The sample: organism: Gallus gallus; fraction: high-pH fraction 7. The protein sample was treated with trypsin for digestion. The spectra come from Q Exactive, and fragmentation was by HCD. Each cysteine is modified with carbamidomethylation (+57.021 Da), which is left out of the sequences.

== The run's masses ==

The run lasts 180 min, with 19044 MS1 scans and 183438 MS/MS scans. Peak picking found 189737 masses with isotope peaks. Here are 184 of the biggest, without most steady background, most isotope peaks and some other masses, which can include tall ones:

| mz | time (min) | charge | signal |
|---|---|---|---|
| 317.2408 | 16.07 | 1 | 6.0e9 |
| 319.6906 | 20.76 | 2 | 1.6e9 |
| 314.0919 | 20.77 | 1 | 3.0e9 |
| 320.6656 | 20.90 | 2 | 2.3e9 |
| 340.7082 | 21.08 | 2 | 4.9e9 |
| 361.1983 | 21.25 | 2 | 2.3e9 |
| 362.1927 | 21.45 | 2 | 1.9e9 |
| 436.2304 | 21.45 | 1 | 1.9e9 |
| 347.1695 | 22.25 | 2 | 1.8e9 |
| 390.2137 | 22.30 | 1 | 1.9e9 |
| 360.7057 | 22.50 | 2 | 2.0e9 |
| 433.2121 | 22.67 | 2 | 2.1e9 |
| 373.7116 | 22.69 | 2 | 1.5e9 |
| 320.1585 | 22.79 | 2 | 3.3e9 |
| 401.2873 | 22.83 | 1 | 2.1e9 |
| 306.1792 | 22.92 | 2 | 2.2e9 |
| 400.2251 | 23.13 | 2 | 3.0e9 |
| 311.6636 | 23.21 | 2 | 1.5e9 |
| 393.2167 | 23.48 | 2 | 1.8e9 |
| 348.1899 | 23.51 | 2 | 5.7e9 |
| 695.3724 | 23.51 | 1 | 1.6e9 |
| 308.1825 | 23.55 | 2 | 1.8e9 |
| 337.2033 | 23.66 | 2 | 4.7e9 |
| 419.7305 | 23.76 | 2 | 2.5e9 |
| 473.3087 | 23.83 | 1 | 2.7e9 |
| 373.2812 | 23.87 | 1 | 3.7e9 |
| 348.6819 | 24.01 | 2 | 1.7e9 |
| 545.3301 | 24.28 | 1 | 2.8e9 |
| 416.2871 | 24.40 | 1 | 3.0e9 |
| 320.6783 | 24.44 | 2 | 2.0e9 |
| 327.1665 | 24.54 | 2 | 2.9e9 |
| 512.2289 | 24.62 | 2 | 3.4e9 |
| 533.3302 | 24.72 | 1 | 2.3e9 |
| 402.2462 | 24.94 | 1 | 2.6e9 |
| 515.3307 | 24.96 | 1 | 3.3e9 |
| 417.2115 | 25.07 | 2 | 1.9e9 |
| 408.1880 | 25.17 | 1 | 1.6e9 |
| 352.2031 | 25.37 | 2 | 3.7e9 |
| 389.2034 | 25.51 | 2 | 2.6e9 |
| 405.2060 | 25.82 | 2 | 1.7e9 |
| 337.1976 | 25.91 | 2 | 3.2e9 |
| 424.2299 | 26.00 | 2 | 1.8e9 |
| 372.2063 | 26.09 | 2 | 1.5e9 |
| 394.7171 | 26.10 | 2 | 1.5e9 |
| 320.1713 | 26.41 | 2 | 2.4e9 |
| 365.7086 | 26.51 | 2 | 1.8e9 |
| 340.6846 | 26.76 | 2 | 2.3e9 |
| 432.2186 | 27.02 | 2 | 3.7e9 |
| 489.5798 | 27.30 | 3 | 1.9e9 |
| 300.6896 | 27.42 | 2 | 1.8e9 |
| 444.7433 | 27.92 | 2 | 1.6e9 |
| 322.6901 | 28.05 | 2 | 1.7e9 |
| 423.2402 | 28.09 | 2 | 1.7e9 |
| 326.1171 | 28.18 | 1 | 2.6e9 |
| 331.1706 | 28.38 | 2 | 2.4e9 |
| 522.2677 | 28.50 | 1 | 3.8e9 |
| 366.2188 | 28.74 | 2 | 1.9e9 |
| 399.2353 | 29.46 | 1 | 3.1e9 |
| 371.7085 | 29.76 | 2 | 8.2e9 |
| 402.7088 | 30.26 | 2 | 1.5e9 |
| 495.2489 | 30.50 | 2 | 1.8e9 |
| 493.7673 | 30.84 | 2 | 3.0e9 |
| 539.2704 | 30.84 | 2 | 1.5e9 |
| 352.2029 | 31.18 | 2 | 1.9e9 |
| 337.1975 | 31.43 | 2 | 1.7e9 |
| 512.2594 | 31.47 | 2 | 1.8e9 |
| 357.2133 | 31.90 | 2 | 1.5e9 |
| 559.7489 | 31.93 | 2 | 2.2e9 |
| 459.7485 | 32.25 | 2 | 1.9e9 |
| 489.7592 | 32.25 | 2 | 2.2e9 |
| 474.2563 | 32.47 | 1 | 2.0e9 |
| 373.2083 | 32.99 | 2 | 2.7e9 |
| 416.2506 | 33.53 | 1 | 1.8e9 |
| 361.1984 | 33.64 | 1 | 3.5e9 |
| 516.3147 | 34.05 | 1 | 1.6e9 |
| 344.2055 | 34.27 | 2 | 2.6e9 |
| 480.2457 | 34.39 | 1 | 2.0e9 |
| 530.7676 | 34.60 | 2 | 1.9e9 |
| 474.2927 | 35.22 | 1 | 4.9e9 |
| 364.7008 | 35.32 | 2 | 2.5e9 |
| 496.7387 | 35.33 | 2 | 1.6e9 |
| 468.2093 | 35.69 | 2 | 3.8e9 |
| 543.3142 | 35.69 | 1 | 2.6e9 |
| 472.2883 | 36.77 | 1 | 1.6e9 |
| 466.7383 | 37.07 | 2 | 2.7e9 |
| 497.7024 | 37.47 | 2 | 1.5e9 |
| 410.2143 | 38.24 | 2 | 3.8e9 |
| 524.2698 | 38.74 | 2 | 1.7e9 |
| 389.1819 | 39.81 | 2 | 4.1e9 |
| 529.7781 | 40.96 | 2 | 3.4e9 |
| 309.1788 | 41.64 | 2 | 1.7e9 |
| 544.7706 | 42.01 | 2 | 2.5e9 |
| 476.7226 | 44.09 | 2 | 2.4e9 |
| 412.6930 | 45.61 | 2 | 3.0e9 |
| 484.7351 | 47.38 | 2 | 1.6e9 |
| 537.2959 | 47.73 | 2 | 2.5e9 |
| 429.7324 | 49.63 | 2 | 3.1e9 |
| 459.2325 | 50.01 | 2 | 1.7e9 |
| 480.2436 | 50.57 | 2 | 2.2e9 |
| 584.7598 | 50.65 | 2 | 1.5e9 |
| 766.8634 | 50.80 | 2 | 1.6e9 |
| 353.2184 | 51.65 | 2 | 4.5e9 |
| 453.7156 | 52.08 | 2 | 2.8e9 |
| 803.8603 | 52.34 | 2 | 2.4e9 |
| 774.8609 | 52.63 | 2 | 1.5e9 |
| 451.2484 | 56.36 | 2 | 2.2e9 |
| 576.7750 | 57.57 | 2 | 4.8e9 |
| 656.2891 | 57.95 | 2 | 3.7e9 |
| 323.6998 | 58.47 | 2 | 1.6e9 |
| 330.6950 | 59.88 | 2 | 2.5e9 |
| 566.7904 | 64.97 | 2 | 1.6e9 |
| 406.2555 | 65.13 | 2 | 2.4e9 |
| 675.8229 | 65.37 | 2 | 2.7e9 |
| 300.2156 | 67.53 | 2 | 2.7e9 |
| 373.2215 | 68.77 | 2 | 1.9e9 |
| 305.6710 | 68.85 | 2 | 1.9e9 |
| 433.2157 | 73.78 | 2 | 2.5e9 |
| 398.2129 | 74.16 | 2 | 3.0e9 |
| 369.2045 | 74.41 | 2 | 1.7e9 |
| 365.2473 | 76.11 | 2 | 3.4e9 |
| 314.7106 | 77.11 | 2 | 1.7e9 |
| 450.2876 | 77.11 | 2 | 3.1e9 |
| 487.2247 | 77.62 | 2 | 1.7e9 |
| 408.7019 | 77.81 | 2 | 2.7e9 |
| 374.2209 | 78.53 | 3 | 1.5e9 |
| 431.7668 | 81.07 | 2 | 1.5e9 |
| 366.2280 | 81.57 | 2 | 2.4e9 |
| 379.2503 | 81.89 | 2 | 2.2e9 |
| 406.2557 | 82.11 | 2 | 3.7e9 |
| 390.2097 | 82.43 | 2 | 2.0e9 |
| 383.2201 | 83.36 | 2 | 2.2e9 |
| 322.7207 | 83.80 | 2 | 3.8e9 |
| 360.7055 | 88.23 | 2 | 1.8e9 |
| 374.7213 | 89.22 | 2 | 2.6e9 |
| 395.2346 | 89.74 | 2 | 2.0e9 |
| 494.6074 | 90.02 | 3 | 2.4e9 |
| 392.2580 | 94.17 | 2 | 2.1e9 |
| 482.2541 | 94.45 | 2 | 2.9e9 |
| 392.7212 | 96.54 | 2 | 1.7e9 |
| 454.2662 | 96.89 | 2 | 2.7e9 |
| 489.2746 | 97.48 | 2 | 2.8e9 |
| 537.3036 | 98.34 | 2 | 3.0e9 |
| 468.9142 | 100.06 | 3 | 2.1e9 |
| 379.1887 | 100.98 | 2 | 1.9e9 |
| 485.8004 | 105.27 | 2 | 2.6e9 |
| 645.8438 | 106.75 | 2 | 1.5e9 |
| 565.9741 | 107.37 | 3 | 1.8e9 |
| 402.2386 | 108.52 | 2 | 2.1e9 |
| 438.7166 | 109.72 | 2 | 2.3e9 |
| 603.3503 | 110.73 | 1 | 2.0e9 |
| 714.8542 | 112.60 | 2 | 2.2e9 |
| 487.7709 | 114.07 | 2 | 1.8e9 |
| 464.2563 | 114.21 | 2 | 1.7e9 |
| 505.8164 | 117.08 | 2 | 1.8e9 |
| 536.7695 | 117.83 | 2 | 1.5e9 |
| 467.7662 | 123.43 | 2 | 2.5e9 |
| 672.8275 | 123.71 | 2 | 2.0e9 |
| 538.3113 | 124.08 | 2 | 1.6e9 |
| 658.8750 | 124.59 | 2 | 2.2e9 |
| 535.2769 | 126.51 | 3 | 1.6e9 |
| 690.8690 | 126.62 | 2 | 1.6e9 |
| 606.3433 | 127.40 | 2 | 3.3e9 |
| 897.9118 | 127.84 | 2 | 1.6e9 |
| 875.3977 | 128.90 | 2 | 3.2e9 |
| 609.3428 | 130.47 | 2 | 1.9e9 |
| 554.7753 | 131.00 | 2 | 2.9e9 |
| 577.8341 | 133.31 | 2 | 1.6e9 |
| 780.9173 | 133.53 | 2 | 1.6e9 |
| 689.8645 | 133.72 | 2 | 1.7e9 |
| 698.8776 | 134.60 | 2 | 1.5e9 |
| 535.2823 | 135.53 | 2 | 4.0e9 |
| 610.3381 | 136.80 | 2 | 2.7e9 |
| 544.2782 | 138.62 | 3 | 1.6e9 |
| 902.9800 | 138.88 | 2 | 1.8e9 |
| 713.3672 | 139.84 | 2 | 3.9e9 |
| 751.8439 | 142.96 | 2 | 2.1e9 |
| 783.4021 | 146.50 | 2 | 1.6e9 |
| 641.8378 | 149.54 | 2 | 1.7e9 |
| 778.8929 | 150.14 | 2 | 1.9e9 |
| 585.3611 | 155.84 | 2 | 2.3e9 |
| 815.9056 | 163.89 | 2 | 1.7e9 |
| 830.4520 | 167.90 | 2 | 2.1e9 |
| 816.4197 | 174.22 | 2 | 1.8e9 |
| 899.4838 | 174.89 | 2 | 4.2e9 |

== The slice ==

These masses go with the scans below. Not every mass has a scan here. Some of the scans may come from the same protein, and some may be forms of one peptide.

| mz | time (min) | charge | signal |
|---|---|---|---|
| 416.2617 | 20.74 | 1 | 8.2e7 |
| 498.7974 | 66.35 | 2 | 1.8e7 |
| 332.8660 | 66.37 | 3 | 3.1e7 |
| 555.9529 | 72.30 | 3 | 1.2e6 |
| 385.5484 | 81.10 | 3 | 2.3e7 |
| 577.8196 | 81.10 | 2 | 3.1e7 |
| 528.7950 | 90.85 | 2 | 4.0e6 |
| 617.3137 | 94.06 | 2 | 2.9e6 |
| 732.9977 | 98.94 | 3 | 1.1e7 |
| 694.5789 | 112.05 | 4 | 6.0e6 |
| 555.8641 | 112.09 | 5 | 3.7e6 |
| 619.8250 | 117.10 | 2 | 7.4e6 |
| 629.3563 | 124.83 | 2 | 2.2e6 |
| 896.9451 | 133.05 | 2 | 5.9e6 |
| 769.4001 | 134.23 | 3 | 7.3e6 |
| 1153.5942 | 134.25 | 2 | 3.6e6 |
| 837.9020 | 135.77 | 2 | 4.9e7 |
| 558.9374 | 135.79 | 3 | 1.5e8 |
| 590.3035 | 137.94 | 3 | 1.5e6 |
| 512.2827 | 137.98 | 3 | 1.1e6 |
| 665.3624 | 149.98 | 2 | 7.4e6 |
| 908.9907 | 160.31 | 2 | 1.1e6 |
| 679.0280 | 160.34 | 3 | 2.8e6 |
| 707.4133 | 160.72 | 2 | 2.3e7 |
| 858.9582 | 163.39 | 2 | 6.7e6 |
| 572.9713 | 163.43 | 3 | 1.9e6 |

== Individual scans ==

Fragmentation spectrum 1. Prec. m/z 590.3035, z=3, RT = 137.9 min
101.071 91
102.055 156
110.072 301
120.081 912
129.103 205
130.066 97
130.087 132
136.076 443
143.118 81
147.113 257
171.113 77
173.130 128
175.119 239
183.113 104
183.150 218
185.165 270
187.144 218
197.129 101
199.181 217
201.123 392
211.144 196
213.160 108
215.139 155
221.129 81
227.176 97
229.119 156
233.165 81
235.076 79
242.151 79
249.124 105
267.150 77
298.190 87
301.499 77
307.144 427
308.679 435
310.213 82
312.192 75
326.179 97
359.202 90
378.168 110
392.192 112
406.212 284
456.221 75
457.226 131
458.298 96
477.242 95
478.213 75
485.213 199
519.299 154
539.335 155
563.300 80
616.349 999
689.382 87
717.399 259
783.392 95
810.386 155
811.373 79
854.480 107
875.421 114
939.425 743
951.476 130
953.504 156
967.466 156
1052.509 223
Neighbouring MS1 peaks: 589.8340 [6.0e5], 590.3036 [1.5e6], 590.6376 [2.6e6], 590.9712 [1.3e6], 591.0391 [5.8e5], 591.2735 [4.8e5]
Peak annotations: 616.349 (y5); 939.425 (b8); 308.679 (y5²⁺); 307.144 (y2); 110.072 (imm(H)); 406.212 (y3); 717.399 (y6); 147.113 (y1); 1052.509 (b9); 129.103 (y1-H2O); 102.055 (imm(E)); 810.386 (b7); 519.299 (y4); 130.087 (y1-NH3); 359.202 (y6²⁺); 310.213 (internal PLV); 235.076 (b2); 312.192 (internal ITP)
Best match: SM(ox)LHPLDEITPLVCK [confident, 99%]
Source protein: Anaphase-promoting complex subunit 1 (ANAPC1, A0A8V0ZB40)

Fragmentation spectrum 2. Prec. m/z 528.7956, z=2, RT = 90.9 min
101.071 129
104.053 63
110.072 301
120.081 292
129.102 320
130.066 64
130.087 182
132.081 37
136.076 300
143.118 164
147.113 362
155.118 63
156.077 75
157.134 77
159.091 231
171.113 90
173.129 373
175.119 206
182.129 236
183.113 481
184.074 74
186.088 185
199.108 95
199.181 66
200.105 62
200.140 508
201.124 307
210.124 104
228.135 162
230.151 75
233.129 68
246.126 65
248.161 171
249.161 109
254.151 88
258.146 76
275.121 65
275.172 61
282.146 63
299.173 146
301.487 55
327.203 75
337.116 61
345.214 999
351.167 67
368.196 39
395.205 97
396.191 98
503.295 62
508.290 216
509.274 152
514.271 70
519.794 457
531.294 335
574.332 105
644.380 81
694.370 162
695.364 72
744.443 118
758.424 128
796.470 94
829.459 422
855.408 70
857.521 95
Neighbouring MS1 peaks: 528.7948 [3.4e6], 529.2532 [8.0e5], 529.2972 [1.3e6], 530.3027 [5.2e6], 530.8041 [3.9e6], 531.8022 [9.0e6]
Peak annotations: 345.214 (y3); 200.140 (a2); 519.794 (prec-H2O²⁺); 829.459 (y7); 147.113 (y1); 531.294 (y4); 129.102 (y1-H2O); 159.091 (imm(W)); 508.290 (b5-H2O); 186.088 (internal AN); 130.087 (y1-NH3); 248.161 (y2); 143.118 (internal VA-CO); 228.135 (b2); 694.370 (b6-H2O); 509.274 (b5-NH3); 299.173 (b3); 101.071 (a1); 758.424 (y6); 210.124 (b2-H2O); 396.191 (b4-NH3); 395.205 (b4-H2O); 199.108 (internal PT); 171.113 (internal VA); 644.380 (y5); 327.203 (y3-H2O); 230.151 (y2-H2O); 514.271 (y4-NH3); 282.146 (b3-NH3)
Best match: QVANIWPTK [confident, 99%]
Source protein: Anaphase-promoting complex subunit 1 (ANAPC1, A0A8V0ZB40)

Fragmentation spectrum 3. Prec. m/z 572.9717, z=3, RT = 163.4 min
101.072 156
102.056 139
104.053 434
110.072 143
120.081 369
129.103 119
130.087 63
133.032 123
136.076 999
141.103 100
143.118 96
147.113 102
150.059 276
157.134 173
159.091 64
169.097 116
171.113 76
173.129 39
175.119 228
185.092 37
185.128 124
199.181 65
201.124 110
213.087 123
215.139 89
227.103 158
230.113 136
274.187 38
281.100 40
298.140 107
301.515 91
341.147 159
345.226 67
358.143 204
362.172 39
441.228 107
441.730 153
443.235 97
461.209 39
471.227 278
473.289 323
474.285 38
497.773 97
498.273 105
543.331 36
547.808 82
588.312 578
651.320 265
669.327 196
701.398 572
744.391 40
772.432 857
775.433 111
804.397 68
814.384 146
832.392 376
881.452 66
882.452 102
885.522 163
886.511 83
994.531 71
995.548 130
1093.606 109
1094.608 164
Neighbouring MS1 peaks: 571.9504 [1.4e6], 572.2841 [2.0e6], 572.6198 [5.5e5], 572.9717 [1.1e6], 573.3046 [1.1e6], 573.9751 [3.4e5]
Peak annotations: 136.076 (imm(Y)); 772.432 (y7); 588.312 (y5); 701.398 (y6); 104.053 (imm(M)); 832.392 (b7); 473.289 (y4); 471.227 (b4); 651.320 (b6-H2O); 175.119 (y1); 358.143 (b3); 669.327 (b6); 157.134 (internal IA-CO); 885.522 (y8); 227.103 (b2); 101.072 (imm(Q)); 814.384 (b7-H2O); 102.056 (imm(E)); 185.128 (internal IA); 443.235 (a4); 143.118 (internal AV-CO); 171.113 (internal AV); 804.397 (a7); 345.226 (y3); 362.172 (internal PTY); 274.187 (y2)
Best match: PEMLPTYIAIDQAVR [confident, 99%]
Source protein: Anaphase-promoting complex subunit 1 (ANAPC1, A0A8V0ZB40)

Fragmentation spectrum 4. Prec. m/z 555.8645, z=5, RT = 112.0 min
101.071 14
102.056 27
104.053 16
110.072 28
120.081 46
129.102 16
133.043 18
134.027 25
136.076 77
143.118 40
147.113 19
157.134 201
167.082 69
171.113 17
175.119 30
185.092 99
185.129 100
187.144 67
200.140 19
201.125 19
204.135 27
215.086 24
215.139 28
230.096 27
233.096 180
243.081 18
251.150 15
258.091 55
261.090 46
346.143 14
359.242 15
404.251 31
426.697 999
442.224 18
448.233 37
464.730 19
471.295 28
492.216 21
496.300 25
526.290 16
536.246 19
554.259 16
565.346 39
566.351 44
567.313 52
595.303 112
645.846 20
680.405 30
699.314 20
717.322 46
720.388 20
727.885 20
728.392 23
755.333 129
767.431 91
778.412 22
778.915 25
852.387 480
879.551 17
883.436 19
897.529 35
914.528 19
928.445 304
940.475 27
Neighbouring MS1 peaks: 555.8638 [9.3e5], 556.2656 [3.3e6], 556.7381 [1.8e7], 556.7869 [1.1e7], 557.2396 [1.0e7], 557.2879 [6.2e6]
Peak annotations: 136.076 (imm(Y)); 120.081 (imm(F)); 717.322 (b6); 175.119 (y1); 110.072 (imm(H)); 102.056 (imm(E)); 496.300 (y4); 778.915 (y13²⁺ isotope); 728.392 (y12²⁺ isotope); 778.412 (y13²⁺); 727.885 (y12²⁺); 645.846 (y11-NH3²⁺); 699.314 (b6-H2O); 536.246 (b5-H2O); 914.528 (y8); 133.043 (imm(C(cam))); 526.290 (y9²⁺); 554.259 (b5); 359.242 (y3); 251.150 (b2); 101.071 (imm(Q))
Best match: LHDSTYVEDCTFQQHGTFIHALR [fairly confident, 90%]
Source protein: Anaphase-promoting complex subunit 1 (ANAPC1, A0A8V0ZB40)

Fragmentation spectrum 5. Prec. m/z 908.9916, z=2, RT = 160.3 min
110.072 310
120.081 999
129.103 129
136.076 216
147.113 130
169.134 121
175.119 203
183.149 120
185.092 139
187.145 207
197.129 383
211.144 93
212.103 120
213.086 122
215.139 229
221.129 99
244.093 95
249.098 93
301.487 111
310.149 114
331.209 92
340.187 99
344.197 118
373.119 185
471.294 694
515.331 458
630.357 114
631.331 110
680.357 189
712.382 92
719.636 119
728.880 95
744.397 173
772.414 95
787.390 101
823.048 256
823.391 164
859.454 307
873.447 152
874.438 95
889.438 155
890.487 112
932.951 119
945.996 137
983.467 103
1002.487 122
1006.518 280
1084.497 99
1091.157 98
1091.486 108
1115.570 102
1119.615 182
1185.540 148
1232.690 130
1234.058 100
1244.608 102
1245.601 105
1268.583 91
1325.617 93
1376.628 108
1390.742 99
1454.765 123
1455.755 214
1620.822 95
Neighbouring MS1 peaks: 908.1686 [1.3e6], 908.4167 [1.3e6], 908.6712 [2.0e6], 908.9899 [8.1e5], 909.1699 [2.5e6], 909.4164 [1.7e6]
Peak annotations: 120.081 (imm(F)); 471.294 (y4); 197.129 (b2); 859.454 (y8); 1006.518 (y9); 680.357 (b7-H2O); 1119.615 (y10); 147.113 (y1); 1232.690 (y11); 129.103 (y1-H2O); 169.134 (a2); 1390.742 (y13); 1620.822 (y15); 772.414 (y7)
Best match: VPTEGTLLFSSVDPNIK [confident, 99%]
Source protein: Leucine rich repeat containing 27 (LRRC27, A0A8V0ZUI1)

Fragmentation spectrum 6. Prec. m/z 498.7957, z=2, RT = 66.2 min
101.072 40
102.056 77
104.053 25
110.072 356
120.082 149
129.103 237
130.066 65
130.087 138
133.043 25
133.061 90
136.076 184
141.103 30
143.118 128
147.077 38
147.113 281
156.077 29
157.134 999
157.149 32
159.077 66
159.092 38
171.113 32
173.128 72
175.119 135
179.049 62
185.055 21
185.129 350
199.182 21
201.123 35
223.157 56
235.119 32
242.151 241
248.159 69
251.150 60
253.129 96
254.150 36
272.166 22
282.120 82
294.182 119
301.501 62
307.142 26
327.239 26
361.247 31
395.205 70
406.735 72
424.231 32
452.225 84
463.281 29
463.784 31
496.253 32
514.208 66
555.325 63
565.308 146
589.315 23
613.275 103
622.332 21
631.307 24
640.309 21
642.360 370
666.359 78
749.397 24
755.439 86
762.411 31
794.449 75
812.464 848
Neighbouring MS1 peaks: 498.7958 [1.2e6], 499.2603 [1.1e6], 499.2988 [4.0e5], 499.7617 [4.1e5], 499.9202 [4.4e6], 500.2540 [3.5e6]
Peak annotations: 157.134 (a2); 812.464 (y8); 642.360 (y6); 110.072 (imm(H)); 185.129 (b2); 147.113 (y1); 242.151 (b3); 129.103 (y1-H2O); 130.087 (y1-NH3); 143.118 (internal LG-CO); 755.439 (y7); 282.120 (internal SGH); 794.449 (y8-H2O); 173.128 (internal LS-CO); 406.735 (y8²⁺); 395.205 (internal LSGH); 248.159 (y2); 555.325 (y5); 251.150 (internal HL); 223.157 (internal HL-CO); 201.123 (internal LS); 171.113 (internal LG); 361.247 (y3); 463.784 (y9²⁺ isotope); 463.281 (y9²⁺)
Best match: ALGLSGHLTK [confident, 99%]
Source protein: Anaphase-promoting complex subunit 1 (ANAPC1, A0A8V0ZB40)

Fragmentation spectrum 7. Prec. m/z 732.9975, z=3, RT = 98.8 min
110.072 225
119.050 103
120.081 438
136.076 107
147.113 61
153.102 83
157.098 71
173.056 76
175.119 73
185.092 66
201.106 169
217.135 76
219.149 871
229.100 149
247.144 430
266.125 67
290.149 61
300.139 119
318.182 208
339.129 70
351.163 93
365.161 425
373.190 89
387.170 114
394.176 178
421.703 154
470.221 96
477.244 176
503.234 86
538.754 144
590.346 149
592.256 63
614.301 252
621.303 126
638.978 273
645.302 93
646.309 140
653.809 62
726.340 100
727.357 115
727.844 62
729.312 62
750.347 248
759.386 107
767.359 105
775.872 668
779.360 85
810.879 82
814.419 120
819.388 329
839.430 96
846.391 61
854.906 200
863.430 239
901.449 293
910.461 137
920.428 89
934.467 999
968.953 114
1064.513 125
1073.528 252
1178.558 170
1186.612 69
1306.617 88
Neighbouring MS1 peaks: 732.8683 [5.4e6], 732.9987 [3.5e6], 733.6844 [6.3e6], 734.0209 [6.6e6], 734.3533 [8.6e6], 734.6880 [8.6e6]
Peak annotations: 775.872 (y13²⁺); 120.081 (imm(F)); 819.388 (y14²⁺); 901.449 (y8); 614.301 (y5); 110.072 (imm(H)); 854.906 (y15²⁺); 477.244 (y4); 1178.558 (y10); 646.309 (y17³⁺); 1064.513 (y9); 814.419 (y7); 300.139 (internal PMA); 387.170 (internal SPMA); 968.953 (y17²⁺); 136.076 (imm(Y)); 767.359 (y13-NH3²⁺); 645.302 (y11-NH3²⁺); 920.428 (y16²⁺); 373.190 (internal PFQ); 1306.617 (y11); 810.879 (y14-NH3²⁺); 173.056 (b2); 175.119 (y1); 339.129 (b4-H2O); 653.809 (y11²⁺); 846.391 (y15-NH3²⁺)
Best match: GDSPMASPFQNYSSIHSQSR via the M+1 peak [confident, 99%]
Source protein: Anaphase-promoting complex subunit 1 (ANAPC1, A0A8V0ZB40)

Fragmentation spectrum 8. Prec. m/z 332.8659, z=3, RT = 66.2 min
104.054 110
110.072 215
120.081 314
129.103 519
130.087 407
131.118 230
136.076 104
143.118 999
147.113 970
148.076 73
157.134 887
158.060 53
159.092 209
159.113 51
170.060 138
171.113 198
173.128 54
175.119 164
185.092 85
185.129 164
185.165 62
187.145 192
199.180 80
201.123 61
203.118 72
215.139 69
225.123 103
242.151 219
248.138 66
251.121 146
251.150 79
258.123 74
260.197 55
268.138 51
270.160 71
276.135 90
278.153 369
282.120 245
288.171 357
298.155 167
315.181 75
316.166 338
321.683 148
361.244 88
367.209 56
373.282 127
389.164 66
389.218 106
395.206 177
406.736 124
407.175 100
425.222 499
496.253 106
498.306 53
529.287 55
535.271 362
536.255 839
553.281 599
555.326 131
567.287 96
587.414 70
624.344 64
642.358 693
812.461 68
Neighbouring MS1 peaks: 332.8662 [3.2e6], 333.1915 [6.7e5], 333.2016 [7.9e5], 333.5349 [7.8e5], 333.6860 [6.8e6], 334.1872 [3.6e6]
Same neutral mass as scan 6, at another charge and at about the same time. The peaks in common include scan 6's b2, b3, y1, y3, y5, y6, y8 and y8²⁺.
Peak annotations: 147.113 (y1); 157.134 (a2); 642.358 (y6); 129.103 (y1-H2O); 130.087 (y1-NH3); 282.120 (internal SGH); 242.151 (b3); 110.072 (imm(H)); 395.206 (internal LSGH); 185.129 (b2); 321.683 (y6²⁺); 555.326 (y5); 406.736 (y8²⁺); 361.244 (y3); 812.461 (y8); 624.344 (y6-H2O); 498.306 (y4)
Best match: ALGLSGHLTK [confident, 99%]
Source protein: Anaphase-promoting complex subunit 1 (ANAPC1, A0A8V0ZB40)

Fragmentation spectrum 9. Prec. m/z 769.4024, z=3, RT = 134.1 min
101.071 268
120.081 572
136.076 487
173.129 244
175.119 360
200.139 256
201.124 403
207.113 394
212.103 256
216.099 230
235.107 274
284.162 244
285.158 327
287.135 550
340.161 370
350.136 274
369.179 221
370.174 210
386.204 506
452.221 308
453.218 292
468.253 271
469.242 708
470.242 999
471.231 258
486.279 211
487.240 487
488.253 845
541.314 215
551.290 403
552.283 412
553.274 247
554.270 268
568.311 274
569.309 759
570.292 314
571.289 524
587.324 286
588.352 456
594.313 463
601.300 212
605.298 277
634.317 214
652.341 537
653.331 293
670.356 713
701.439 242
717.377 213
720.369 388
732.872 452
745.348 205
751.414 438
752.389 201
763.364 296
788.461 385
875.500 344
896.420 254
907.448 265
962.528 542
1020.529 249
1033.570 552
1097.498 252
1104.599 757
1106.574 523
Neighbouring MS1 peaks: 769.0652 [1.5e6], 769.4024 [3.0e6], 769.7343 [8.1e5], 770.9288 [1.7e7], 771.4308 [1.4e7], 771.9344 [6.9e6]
Peak annotations: 1104.599 (y11); 120.081 (imm(F)); 1033.570 (y10); 962.528 (y9); 588.352 (y5); 207.113 (a2); 788.461 (y7); 340.161 (internal PQN); 175.119 (y1); 875.500 (y8); 285.158 (internal NVA); 763.364 (b7); 605.298 (b5); 235.107 (b2); 101.071 (imm(Q)); 701.439 (y6); 745.348 (b7-H2O)
Best match: FSEQLGTPQNVAASSSLTAQLR via the M+1 peak [confident, 98%]
Source protein: Anaphase-promoting complex subunit 1 (ANAPC1, A0A8V0ZB40)

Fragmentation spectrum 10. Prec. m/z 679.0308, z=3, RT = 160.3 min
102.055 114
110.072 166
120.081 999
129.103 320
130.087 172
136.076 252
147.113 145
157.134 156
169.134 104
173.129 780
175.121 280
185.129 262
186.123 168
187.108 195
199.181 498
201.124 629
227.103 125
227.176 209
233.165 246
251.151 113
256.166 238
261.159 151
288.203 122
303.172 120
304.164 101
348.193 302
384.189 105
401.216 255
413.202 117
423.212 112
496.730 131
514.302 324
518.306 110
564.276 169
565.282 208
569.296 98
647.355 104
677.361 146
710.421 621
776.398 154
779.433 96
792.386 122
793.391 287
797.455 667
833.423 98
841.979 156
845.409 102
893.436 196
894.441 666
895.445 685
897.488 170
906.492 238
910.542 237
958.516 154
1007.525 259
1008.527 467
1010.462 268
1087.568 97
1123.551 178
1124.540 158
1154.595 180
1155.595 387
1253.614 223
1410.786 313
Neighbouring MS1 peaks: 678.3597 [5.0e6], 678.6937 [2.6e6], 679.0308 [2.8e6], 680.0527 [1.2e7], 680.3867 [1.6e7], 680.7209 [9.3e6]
Peak annotations: 797.455 (y7); 710.421 (y6); 514.302 (y4); 175.121 (y1); 1010.462 (b9); 910.542 (y8); 1123.551 (b10); 110.072 (imm(H)); 776.398 (b7); 496.730 (b9-H2O²⁺); 288.203 (y2); 102.055 (imm(E)); 251.151 (b2); 423.212 (b8-H2O²⁺); 518.306 (b5); 647.355 (b6); 845.409 (b8-H2O); 779.433 (y7-H2O)
Best match: HLGPLEESM(ox)LLSPVPELR via the M+2 peak [confident, 99%]
Source protein: Anaphase-promoting complex subunit 1 (ANAPC1, A0A8V0ZB40)

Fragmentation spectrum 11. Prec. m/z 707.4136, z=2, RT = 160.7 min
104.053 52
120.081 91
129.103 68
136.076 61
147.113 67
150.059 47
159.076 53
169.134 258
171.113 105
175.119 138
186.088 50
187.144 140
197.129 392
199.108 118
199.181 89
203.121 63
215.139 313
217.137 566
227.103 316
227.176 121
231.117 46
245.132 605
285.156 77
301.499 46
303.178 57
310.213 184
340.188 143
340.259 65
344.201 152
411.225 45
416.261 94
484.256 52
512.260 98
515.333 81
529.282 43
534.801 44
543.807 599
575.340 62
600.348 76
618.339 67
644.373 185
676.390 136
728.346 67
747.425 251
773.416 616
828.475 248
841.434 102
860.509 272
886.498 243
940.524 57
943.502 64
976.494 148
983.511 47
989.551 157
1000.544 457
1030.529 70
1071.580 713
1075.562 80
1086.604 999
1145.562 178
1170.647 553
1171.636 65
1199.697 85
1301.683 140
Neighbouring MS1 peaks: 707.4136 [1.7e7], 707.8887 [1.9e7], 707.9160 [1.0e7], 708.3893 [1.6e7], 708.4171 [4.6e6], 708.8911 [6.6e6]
Peak annotations: 1086.604 (y10); 543.807 (y10²⁺); 197.129 (b2-H2O); 215.139 (b2); 860.509 (y8); 747.425 (y7); 310.213 (b3-H2O); 989.551 (y9); 340.188 (internal IPE); 187.144 (a2); 676.390 (y6); 1199.697 (y11); 600.348 (y11²⁺); 129.103 (y1-H2O); 147.113 (y1); 575.340 (y5); 411.225 (internal PEIA); 534.801 (y10-H2O²⁺)
Best match: ITIPEIATSELVK [confident, 99%]
Source protein: Anaphase-promoting complex subunit 1 (ANAPC1, A0A8V0ZB40)

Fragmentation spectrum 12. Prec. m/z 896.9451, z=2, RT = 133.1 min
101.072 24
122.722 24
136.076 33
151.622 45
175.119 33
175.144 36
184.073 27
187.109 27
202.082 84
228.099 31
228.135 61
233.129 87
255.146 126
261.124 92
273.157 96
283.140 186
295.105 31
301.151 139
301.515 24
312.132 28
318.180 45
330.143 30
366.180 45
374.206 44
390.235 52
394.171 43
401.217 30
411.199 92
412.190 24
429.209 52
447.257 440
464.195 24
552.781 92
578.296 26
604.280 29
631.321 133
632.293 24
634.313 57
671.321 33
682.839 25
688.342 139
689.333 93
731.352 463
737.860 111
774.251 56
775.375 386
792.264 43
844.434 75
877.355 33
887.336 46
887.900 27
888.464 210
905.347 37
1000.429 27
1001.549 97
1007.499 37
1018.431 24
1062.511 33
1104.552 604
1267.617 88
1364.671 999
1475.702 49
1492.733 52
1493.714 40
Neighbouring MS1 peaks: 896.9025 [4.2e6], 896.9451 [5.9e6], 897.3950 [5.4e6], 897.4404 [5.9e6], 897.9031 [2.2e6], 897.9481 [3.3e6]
Peak annotations: 1364.671 (y11); 1104.552 (y9); 731.352 (y6); 283.140 (b4-H2O); 301.151 (b4); 737.860 (y12-H2O²⁺); 273.157 (a4); 689.333 (b7); 261.124 (internal PY); 552.781 (y9²⁺); 411.199 (b5-H2O); 1267.617 (y10); 233.129 (internal PY-CO); 202.082 (b3); 844.434 (y7); 228.135 (internal VQ); 634.313 (y10²⁺); 1492.733 (y12); 429.209 (b5); 1475.702 (y12-NH3); 374.206 (internal PYL); 1007.499 (y8); 175.119 (y1); 136.076 (imm(Y)); 671.321 (b7-H2O); 401.217 (a5); 187.109 (internal SV); 184.073 (b3-H2O); 682.839 (y11²⁺); 101.072 (imm(Q)); 464.195 (y3)
Best match: GGSVQPYPYLPGICER [fairly confident, 90%]
Source protein: Anaphase-promoting complex subunit 1 (ANAPC1, A0A8V0ZB40)

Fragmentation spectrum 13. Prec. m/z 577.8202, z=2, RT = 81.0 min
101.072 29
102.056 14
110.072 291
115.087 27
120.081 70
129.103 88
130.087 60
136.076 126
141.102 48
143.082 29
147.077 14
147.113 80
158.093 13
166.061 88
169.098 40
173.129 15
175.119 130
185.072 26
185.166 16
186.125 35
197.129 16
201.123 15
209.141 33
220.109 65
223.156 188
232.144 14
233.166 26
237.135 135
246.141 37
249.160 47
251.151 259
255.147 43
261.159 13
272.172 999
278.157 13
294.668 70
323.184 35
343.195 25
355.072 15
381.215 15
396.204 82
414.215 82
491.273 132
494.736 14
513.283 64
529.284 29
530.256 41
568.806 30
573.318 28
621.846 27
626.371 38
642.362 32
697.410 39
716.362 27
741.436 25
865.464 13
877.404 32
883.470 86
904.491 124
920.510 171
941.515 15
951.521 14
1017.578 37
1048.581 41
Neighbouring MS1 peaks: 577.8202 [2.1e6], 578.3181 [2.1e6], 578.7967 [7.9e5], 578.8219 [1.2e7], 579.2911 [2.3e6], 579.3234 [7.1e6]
Peak annotations: 272.172 (y2); 110.072 (imm(H)); 251.151 (b2); 223.156 (a2); 175.119 (y1); 136.076 (imm(Y)); 904.491 (y8); 883.470 (b8); 396.204 (b3-H2O); 414.215 (b3); 513.283 (b4); 255.147 (y2-NH3); 697.410 (b6); 626.371 (b5); 1017.578 (y9); 642.362 (y6); 143.082 (internal AA); 115.087 (internal AA-CO); 741.436 (y7); 158.093 (y1-NH3); 865.464 (b8-H2O)
Best match: HLYVLAADPR [confident, 99%]
Source protein: Anaphase-promoting complex subunit 1 (ANAPC1, A0A8V0ZB40)

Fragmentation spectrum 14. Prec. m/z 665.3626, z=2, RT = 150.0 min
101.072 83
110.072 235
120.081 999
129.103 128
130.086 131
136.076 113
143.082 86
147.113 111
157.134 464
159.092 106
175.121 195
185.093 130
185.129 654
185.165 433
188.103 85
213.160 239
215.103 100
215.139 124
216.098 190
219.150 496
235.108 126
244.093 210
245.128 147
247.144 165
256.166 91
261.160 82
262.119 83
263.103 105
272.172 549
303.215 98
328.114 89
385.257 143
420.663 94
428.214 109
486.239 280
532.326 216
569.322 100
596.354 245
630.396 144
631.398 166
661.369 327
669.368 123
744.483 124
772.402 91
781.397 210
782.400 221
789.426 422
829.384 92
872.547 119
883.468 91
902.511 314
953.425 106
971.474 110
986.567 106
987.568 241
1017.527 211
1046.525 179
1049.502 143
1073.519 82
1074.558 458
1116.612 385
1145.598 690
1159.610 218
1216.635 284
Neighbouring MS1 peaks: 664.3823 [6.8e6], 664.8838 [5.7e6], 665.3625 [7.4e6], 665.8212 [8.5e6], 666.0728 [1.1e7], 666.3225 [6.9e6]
Peak annotations: 120.081 (imm(F)); 1145.598 (y10); 185.129 (b2); 272.172 (y2); 157.134 (a2); 1074.558 (y9); 789.426 (y6); 661.369 (y5); 902.511 (y7); 1216.635 (y11); 532.326 (y4); 244.093 (internal AGD); 175.121 (y1); 385.257 (y3); 428.214 (b5); 772.402 (y6-NH3); 256.166 (b3); 143.082 (internal AA); 101.072 (imm(Q)); 261.160 (internal FI)
Best match: IAAGDLQEFIPR [confident, 99%]
Source protein: Anaphase-promoting complex subunit 1 (ANAPC1, A0A8V0ZB40)

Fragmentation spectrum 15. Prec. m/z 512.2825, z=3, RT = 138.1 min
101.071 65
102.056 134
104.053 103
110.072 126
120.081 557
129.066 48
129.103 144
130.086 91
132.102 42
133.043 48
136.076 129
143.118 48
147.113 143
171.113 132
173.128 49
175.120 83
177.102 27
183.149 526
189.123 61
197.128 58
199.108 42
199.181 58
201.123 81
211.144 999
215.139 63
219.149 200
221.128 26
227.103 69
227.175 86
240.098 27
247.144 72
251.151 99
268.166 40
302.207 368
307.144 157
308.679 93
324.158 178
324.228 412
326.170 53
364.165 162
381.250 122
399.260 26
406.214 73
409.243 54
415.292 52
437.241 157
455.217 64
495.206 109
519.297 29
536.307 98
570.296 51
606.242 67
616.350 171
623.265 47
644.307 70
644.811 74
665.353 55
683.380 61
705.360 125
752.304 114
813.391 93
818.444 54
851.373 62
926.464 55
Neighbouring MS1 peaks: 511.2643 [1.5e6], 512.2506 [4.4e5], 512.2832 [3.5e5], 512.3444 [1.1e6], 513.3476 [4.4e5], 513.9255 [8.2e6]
Compared with scan 1, this peptide measures about 234.06 Da lighter. Shared peaks include that scan's y1, y2, y3, y4, y5 and y5²⁺. Shifted by that mass: that scan's b8 to 705.360 (b6 here), b9 to 818.444 (b7 here).
Peak annotations: 616.350 (y5); 307.144 (y2); 129.103 (y1-H2O); 147.113 (y1); 102.056 (imm(E)); 110.072 (imm(H)); 705.360 (b6); 251.151 (b2); 308.679 (y5²⁺); 130.086 (y1-NH3); 406.214 (y3); 818.444 (b7); 133.043 (imm(C(cam))); 519.297 (y4)
Best match: LHPLDEITPLVCK [fairly confident, 90%]
Source protein: Anaphase-promoting complex subunit 1 (ANAPC1, A0A8V0ZB40)

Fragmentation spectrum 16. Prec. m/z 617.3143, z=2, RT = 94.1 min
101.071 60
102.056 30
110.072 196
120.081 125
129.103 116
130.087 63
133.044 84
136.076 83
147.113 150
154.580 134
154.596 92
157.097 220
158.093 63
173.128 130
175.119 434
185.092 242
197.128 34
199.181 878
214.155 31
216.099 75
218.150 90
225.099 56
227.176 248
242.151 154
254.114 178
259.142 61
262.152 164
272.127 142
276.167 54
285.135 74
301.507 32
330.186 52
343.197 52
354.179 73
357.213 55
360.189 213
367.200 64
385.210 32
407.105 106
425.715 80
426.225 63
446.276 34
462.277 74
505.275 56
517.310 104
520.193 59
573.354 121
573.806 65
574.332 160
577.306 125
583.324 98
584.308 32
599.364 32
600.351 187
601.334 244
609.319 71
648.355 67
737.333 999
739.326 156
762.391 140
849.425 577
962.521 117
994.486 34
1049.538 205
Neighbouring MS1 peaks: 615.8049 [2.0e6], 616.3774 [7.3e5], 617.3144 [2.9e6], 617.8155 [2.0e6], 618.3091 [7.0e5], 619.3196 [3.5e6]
Peak annotations: 849.425 (y8); 175.119 (y1); 185.092 (b2); 157.097 (a2); 1049.538 (y10); 254.114 (b3-H2O); 262.152 (y2); 272.127 (b3); 762.391 (y7); 962.521 (y9); 517.310 (y5); 648.355 (y6); 573.806 (y11²⁺); 367.200 (b4-H2O); 158.093 (y1-NH3); 357.213 (a4); 343.197 (internal AALS); 446.276 (y4); 385.210 (b4)
Best match: SPSISNMAALSR [confident, 99%]
Source protein: Anaphase-promoting complex subunit 1 (ANAPC1, A0A8V0ZB40)

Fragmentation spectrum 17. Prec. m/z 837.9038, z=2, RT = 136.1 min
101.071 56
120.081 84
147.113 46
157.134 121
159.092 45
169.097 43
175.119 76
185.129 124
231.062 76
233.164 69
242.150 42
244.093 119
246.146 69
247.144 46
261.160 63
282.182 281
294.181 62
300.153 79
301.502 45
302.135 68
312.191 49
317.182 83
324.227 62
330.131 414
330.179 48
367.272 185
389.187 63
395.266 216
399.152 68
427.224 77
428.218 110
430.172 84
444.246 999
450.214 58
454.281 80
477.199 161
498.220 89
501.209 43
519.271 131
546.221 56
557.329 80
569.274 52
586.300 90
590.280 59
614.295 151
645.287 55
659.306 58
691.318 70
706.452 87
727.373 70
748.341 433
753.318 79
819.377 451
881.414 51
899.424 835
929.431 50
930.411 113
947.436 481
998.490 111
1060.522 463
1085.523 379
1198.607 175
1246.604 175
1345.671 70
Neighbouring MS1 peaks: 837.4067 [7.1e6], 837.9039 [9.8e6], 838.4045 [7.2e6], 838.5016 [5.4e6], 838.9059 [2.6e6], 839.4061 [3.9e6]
Peak annotations: 947.436 (y9); 1060.522 (y10); 819.377 (y8); 748.341 (y7); 1246.604 (y11); 614.295 (b5); 519.271 (y4); 185.129 (b2); 157.134 (a2); 244.093 (internal GDA); 930.411 (y9-NH3); 428.218 (b4); 586.300 (a5); 430.172 (internal DQW); 300.153 (b3); 175.119 (y1); 691.318 (y6); 727.373 (b6); 101.071 (imm(Q)); 929.431 (y9-H2O); 159.092 (imm(W))
Best match: ALDQWLQAGGDACLR via the M+1 peak [fairly confident, 90%]
Source protein: Anaphase-promoting complex subunit 1 (ANAPC1, A0A8V0ZB40)

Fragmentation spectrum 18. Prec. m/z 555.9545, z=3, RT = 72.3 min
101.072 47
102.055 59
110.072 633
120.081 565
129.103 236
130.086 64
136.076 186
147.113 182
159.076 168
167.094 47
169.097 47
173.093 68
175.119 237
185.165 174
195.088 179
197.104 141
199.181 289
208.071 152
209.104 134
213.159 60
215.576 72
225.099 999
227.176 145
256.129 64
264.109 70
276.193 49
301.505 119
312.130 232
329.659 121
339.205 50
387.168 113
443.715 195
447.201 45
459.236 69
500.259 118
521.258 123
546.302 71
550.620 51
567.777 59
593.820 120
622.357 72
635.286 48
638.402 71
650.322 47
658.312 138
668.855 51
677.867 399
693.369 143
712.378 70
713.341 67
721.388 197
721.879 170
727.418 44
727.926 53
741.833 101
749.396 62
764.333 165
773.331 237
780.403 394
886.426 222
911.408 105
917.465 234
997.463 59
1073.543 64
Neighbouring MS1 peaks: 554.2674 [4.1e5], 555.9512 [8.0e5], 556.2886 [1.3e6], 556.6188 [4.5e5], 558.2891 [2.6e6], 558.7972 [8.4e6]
Peak annotations: 225.099 (b2); 110.072 (imm(H)); 120.081 (imm(F)); 677.867 (y13²⁺); 780.403 (y7); 175.119 (y1); 917.465 (y8); 312.130 (b3); 721.388 (y14²⁺); 693.369 (y6); 197.104 (a2); 593.820 (y11²⁺); 500.259 (y9-NH3²⁺); 546.302 (y5); 712.378 (y14-H2O²⁺); 459.236 (y8²⁺); 1073.543 (y10); 256.129 (internal SPA); 749.396 (b8); 668.855 (y13-H2O²⁺); 339.205 (internal PALG); 169.097 (internal PA); 650.322 (b7); 101.072 (imm(Q))
Best match: SHSPALGVHSFSGVQR [confident, 99%]
Source protein: Anaphase-promoting complex subunit 1 (ANAPC1, A0A8V0ZB40)

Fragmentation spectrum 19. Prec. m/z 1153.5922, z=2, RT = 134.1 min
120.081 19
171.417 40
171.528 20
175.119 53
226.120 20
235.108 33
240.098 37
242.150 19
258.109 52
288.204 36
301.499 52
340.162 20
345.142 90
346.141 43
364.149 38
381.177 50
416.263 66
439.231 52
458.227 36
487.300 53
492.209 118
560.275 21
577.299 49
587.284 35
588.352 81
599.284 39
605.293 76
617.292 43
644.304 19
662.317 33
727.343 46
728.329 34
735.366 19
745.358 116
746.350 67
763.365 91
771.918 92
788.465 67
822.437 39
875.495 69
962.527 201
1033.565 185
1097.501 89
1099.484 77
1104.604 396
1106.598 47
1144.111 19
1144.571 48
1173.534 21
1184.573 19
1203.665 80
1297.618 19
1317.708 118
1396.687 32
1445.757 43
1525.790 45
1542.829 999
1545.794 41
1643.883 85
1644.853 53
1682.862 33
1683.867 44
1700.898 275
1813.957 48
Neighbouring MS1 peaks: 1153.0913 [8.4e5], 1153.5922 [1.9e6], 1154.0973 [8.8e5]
Peak annotations: 1542.829 (y15); 1104.604 (y11); 1700.898 (y17); 962.527 (y9); 1033.565 (y10); 1317.708 (y13); 492.209 (b4); 745.358 (b7-H2O); 771.918 (y15²⁺); 763.365 (b7); 345.142 (internal SEQ); 1643.883 (y16); 588.352 (y5); 1203.665 (y12); 605.293 (b5); 875.495 (y8); 788.465 (y7); 416.263 (y3); 487.300 (y4); 175.119 (y1); 258.109 (internal EQ); 439.231 (internal PQNV); 577.299 (a5); 1144.571 (prec-NH3²⁺); 1525.790 (y15-NH3); 1683.867 (y17-NH3); 1445.757 (y14); 346.141 (b3-H2O); 822.437 (y16²⁺); 364.149 (b3); 240.098 (internal EQ-H2O); 458.227 (internal SEQL); 288.204 (y2); 587.284 (b5-H2O); 235.108 (b2); 662.317 (b6); 340.162 (internal PQN); 226.120 (internal PQ); 120.081 (imm(F)); 644.304 (b6-H2O); 242.150 (internal QL); 1184.573 (b11-NH3); 735.366 (a7)
Best match: FSEQLGTPQNVAASSSLTAQLR via the M+1 peak [confident, 99%]
Source protein: Anaphase-promoting complex subunit 1 (ANAPC1, A0A8V0ZB40)

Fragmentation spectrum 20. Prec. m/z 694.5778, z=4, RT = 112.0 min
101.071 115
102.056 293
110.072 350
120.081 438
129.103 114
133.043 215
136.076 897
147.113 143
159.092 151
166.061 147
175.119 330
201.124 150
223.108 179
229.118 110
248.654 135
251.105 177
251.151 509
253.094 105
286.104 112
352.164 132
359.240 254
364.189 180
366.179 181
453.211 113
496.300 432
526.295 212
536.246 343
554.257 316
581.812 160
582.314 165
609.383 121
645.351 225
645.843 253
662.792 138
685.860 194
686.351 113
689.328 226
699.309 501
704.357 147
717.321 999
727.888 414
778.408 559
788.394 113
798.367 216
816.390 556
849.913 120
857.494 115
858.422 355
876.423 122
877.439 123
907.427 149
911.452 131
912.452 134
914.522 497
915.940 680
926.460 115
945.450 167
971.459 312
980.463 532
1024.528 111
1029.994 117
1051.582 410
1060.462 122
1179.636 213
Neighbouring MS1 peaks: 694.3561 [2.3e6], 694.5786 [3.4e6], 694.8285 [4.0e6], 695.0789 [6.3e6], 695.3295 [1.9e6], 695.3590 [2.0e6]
The same neutral mass as scan 4, in a different charge state and at about the same time. Shared peaks include that scan's b6, y1, y3, y4, y8, y9²⁺, y12²⁺ and y13²⁺.
Peak annotations: 717.321 (b6); 136.076 (imm(Y)); 915.940 (y15²⁺); 778.408 (y13²⁺); 816.390 (b7); 980.463 (y16²⁺); 251.151 (b2); 699.309 (b6-H2O); 914.522 (y8); 120.081 (imm(F)); 496.300 (y4); 727.888 (y12²⁺); 1051.582 (y9); 858.422 (y14²⁺); 110.072 (imm(H)); 536.246 (b5-H2O); 175.119 (y1); 554.257 (b5); 971.459 (y16-H2O²⁺); 102.056 (imm(E)); 359.240 (y3); 645.843 (y11-NH3²⁺); 689.328 (a6); 645.351 (y11-H2O²⁺); 133.043 (imm(C(cam))); 1179.636 (y10); 526.295 (y9²⁺); 366.179 (b3); 582.314 (y10-NH3²⁺ isotope); 581.812 (y10-NH3²⁺); 201.124 (internal VE-CO); 907.427 (y15-NH3²⁺); 248.654 (y4²⁺); 1060.462 (b9); 609.383 (y5); 849.913 (y14-NH3²⁺); 1029.994 (y17²⁺); 857.494 (y7); 101.071 (imm(Q)); 453.211 (b4); 788.394 (a7); 229.118 (internal VE); 253.094 (internal HD)
Best match: LHDSTYVEDCTFQQHGTFIHALR [confident, 99%]
Source protein: Anaphase-promoting complex subunit 1 (ANAPC1, A0A8V0ZB40)
Likely interfering peptide: SYILLSQDYTGK (2+, m/z 694.36): 147.113 (y1); 251.105 (b2); 364.189 (b3); 798.367 (y7); 911.452 (y8); 1024.528 (y9)

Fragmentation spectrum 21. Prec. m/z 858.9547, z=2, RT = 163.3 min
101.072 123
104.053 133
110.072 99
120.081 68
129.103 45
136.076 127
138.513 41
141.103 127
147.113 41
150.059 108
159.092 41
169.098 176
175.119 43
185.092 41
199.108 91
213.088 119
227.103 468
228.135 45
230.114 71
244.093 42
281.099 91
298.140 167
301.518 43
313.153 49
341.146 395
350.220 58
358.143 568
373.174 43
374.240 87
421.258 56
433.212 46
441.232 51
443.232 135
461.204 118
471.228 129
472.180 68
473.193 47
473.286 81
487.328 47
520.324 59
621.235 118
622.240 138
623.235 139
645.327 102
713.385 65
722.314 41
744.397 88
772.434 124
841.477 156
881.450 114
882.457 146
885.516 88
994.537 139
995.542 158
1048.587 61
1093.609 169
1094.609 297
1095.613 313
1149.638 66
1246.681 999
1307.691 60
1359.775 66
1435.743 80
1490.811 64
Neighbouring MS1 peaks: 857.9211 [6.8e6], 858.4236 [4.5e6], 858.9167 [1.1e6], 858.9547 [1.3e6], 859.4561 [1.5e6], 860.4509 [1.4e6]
Same neutral mass as scan 3, at another charge and at about the same time. Shared peaks include that scan's b2, b3, b4, y1, y4, y7 and y8.
Peak annotations: 1246.681 (y11); 358.143 (b3); 227.103 (b2); 443.232 (a4); 104.053 (imm(M)); 471.228 (b4); 136.076 (imm(Y)); 772.434 (y7); 101.072 (imm(Q)); 199.108 (a2); 885.516 (y8); 473.286 (y4); 1359.775 (y12); 1149.638 (y10); 1490.811 (y13); 1048.587 (y9); 175.119 (y1)
Best match: PEMLPTYIAIDQAVR [confident, 99%]
Source protein: Anaphase-promoting complex subunit 1 (ANAPC1, A0A8V0ZB40)

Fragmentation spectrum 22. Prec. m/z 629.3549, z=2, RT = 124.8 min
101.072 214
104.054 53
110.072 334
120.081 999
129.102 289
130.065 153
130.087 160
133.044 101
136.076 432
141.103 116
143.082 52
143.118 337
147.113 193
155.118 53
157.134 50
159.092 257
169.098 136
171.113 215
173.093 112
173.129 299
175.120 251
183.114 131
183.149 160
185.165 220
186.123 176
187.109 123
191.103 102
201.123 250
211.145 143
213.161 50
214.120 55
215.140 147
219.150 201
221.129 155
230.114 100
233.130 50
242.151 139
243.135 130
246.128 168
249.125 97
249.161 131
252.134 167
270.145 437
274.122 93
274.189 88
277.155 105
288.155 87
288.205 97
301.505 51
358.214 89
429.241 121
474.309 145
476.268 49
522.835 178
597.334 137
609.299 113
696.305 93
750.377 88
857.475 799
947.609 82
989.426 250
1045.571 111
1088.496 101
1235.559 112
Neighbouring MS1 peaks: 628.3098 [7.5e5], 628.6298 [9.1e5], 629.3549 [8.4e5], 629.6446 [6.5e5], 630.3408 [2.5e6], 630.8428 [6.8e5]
Peak annotations: 857.475 (y8); 270.145 (b3-H2O); 173.129 (a2); 129.102 (y1-H2O); 201.123 (b2); 147.113 (y1); 130.087 (y1-NH3); 183.114 (b2-H2O); 429.241 (y8²⁺); 288.155 (b3)
Best match: LSSIPDSLANLK [leaning, 75%]
Source protein: Leucine rich repeat containing 27 (LRRC27, A0A8V0ZUI1), if the peptide is right

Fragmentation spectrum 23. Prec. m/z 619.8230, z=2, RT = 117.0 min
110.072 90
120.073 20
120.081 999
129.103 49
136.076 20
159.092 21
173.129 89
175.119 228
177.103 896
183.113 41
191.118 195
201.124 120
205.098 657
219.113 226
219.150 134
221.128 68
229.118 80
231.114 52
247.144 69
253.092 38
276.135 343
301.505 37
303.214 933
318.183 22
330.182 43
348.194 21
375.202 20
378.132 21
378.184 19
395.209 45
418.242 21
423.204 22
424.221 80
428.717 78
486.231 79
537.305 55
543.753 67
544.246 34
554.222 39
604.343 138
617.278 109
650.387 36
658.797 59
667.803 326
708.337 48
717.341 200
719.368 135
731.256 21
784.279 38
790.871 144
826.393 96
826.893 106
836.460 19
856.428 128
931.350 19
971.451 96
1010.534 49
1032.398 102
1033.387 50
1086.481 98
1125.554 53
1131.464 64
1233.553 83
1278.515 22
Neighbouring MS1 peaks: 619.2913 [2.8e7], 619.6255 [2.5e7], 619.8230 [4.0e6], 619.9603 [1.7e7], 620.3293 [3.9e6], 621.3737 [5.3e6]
Peak annotations: 201.124 (a2); 424.221 (y3); 229.118 (b2); 537.305 (y4); 1125.554 (y9); 129.103 (y1-H2O); 1010.534 (y8); 650.387 (y5); 159.092 (imm(W)); 136.076 (imm(Y)); 836.460 (y6)
Best match: IDSSWIIYNK [fairly confident, 85%]
Source protein: Anaphase-promoting complex subunit 1 (ANAPC1, A0A8V0ZB40)

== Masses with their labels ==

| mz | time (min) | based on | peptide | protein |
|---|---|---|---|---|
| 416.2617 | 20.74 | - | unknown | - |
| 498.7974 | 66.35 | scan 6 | ALGLSGHLTK | ANAPC1 |
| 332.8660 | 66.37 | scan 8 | ALGLSGHLTK | ANAPC1 |
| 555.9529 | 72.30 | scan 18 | SHSPALGVHSFSGVQR | ANAPC1 |
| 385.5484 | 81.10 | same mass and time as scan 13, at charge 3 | HLYVLAADPR | ANAPC1 |
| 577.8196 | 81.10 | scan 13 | HLYVLAADPR | ANAPC1 |
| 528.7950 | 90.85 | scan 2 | QVANIWPTK | ANAPC1 |
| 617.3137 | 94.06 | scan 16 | SPSISNMAALSR | ANAPC1 |
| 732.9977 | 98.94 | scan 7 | GDSPMASPFQNYSSIHSQSR via the M+1 peak | ANAPC1 |
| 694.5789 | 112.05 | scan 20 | LHDSTYVEDCTFQQHGTFIHALR | ANAPC1 |
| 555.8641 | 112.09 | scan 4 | LHDSTYVEDCTFQQHGTFIHALR | ANAPC1 |
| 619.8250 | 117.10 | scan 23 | IDSSWIIYNK | ANAPC1 |
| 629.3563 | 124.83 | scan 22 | LSSIPDSLANLK (uncertain) | LRRC27, if the peptide is right |
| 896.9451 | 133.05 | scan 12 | GGSVQPYPYLPGICER | ANAPC1 |
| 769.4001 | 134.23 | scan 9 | FSEQLGTPQNVAASSSLTAQLR via the M+1 peak | ANAPC1 |
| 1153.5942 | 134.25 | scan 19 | FSEQLGTPQNVAASSSLTAQLR via the M+1 peak | ANAPC1 |
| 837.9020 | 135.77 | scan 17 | ALDQWLQAGGDACLR via the M+1 peak | ANAPC1 |
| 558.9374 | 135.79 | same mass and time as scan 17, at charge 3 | ALDQWLQAGGDACLR via the M+1 peak | ANAPC1 |
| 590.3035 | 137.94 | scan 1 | SM(ox)LHPLDEITPLVCK | ANAPC1 |
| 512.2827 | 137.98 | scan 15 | LHPLDEITPLVCK | ANAPC1 |
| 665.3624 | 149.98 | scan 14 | IAAGDLQEFIPR | ANAPC1 |
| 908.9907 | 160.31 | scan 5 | VPTEGTLLFSSVDPNIK | LRRC27 |
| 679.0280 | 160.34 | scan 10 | HLGPLEESM(ox)LLSPVPELR via the M+2 peak | ANAPC1 |
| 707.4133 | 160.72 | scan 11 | ITIPEIATSELVK | ANAPC1 |
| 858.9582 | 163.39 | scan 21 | PEMLPTYIAIDQAVR | ANAPC1 |
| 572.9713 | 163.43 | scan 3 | PEMLPTYIAIDQAVR | ANAPC1 |

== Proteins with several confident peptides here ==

- Scans 1, 2, 3, 4, 6, 7, 8, 9, 10, 11, 12, 13, 14, 15, 16, 17, 18, 19, 20, 21 and 23: 17 peptides of Anaphase-promoting complex subunit 1 (ANAPC1, A0A8V0ZB40). These scans cover residues 12-23, 179-187, 215-229, 289-310, 315-334, 345-372, 549-566, 571-593, 612-624, 855-870, 1158-1167, 1183-1192, 1613-1622, 1788-1802 and 1859-1873 of its 1948 residues.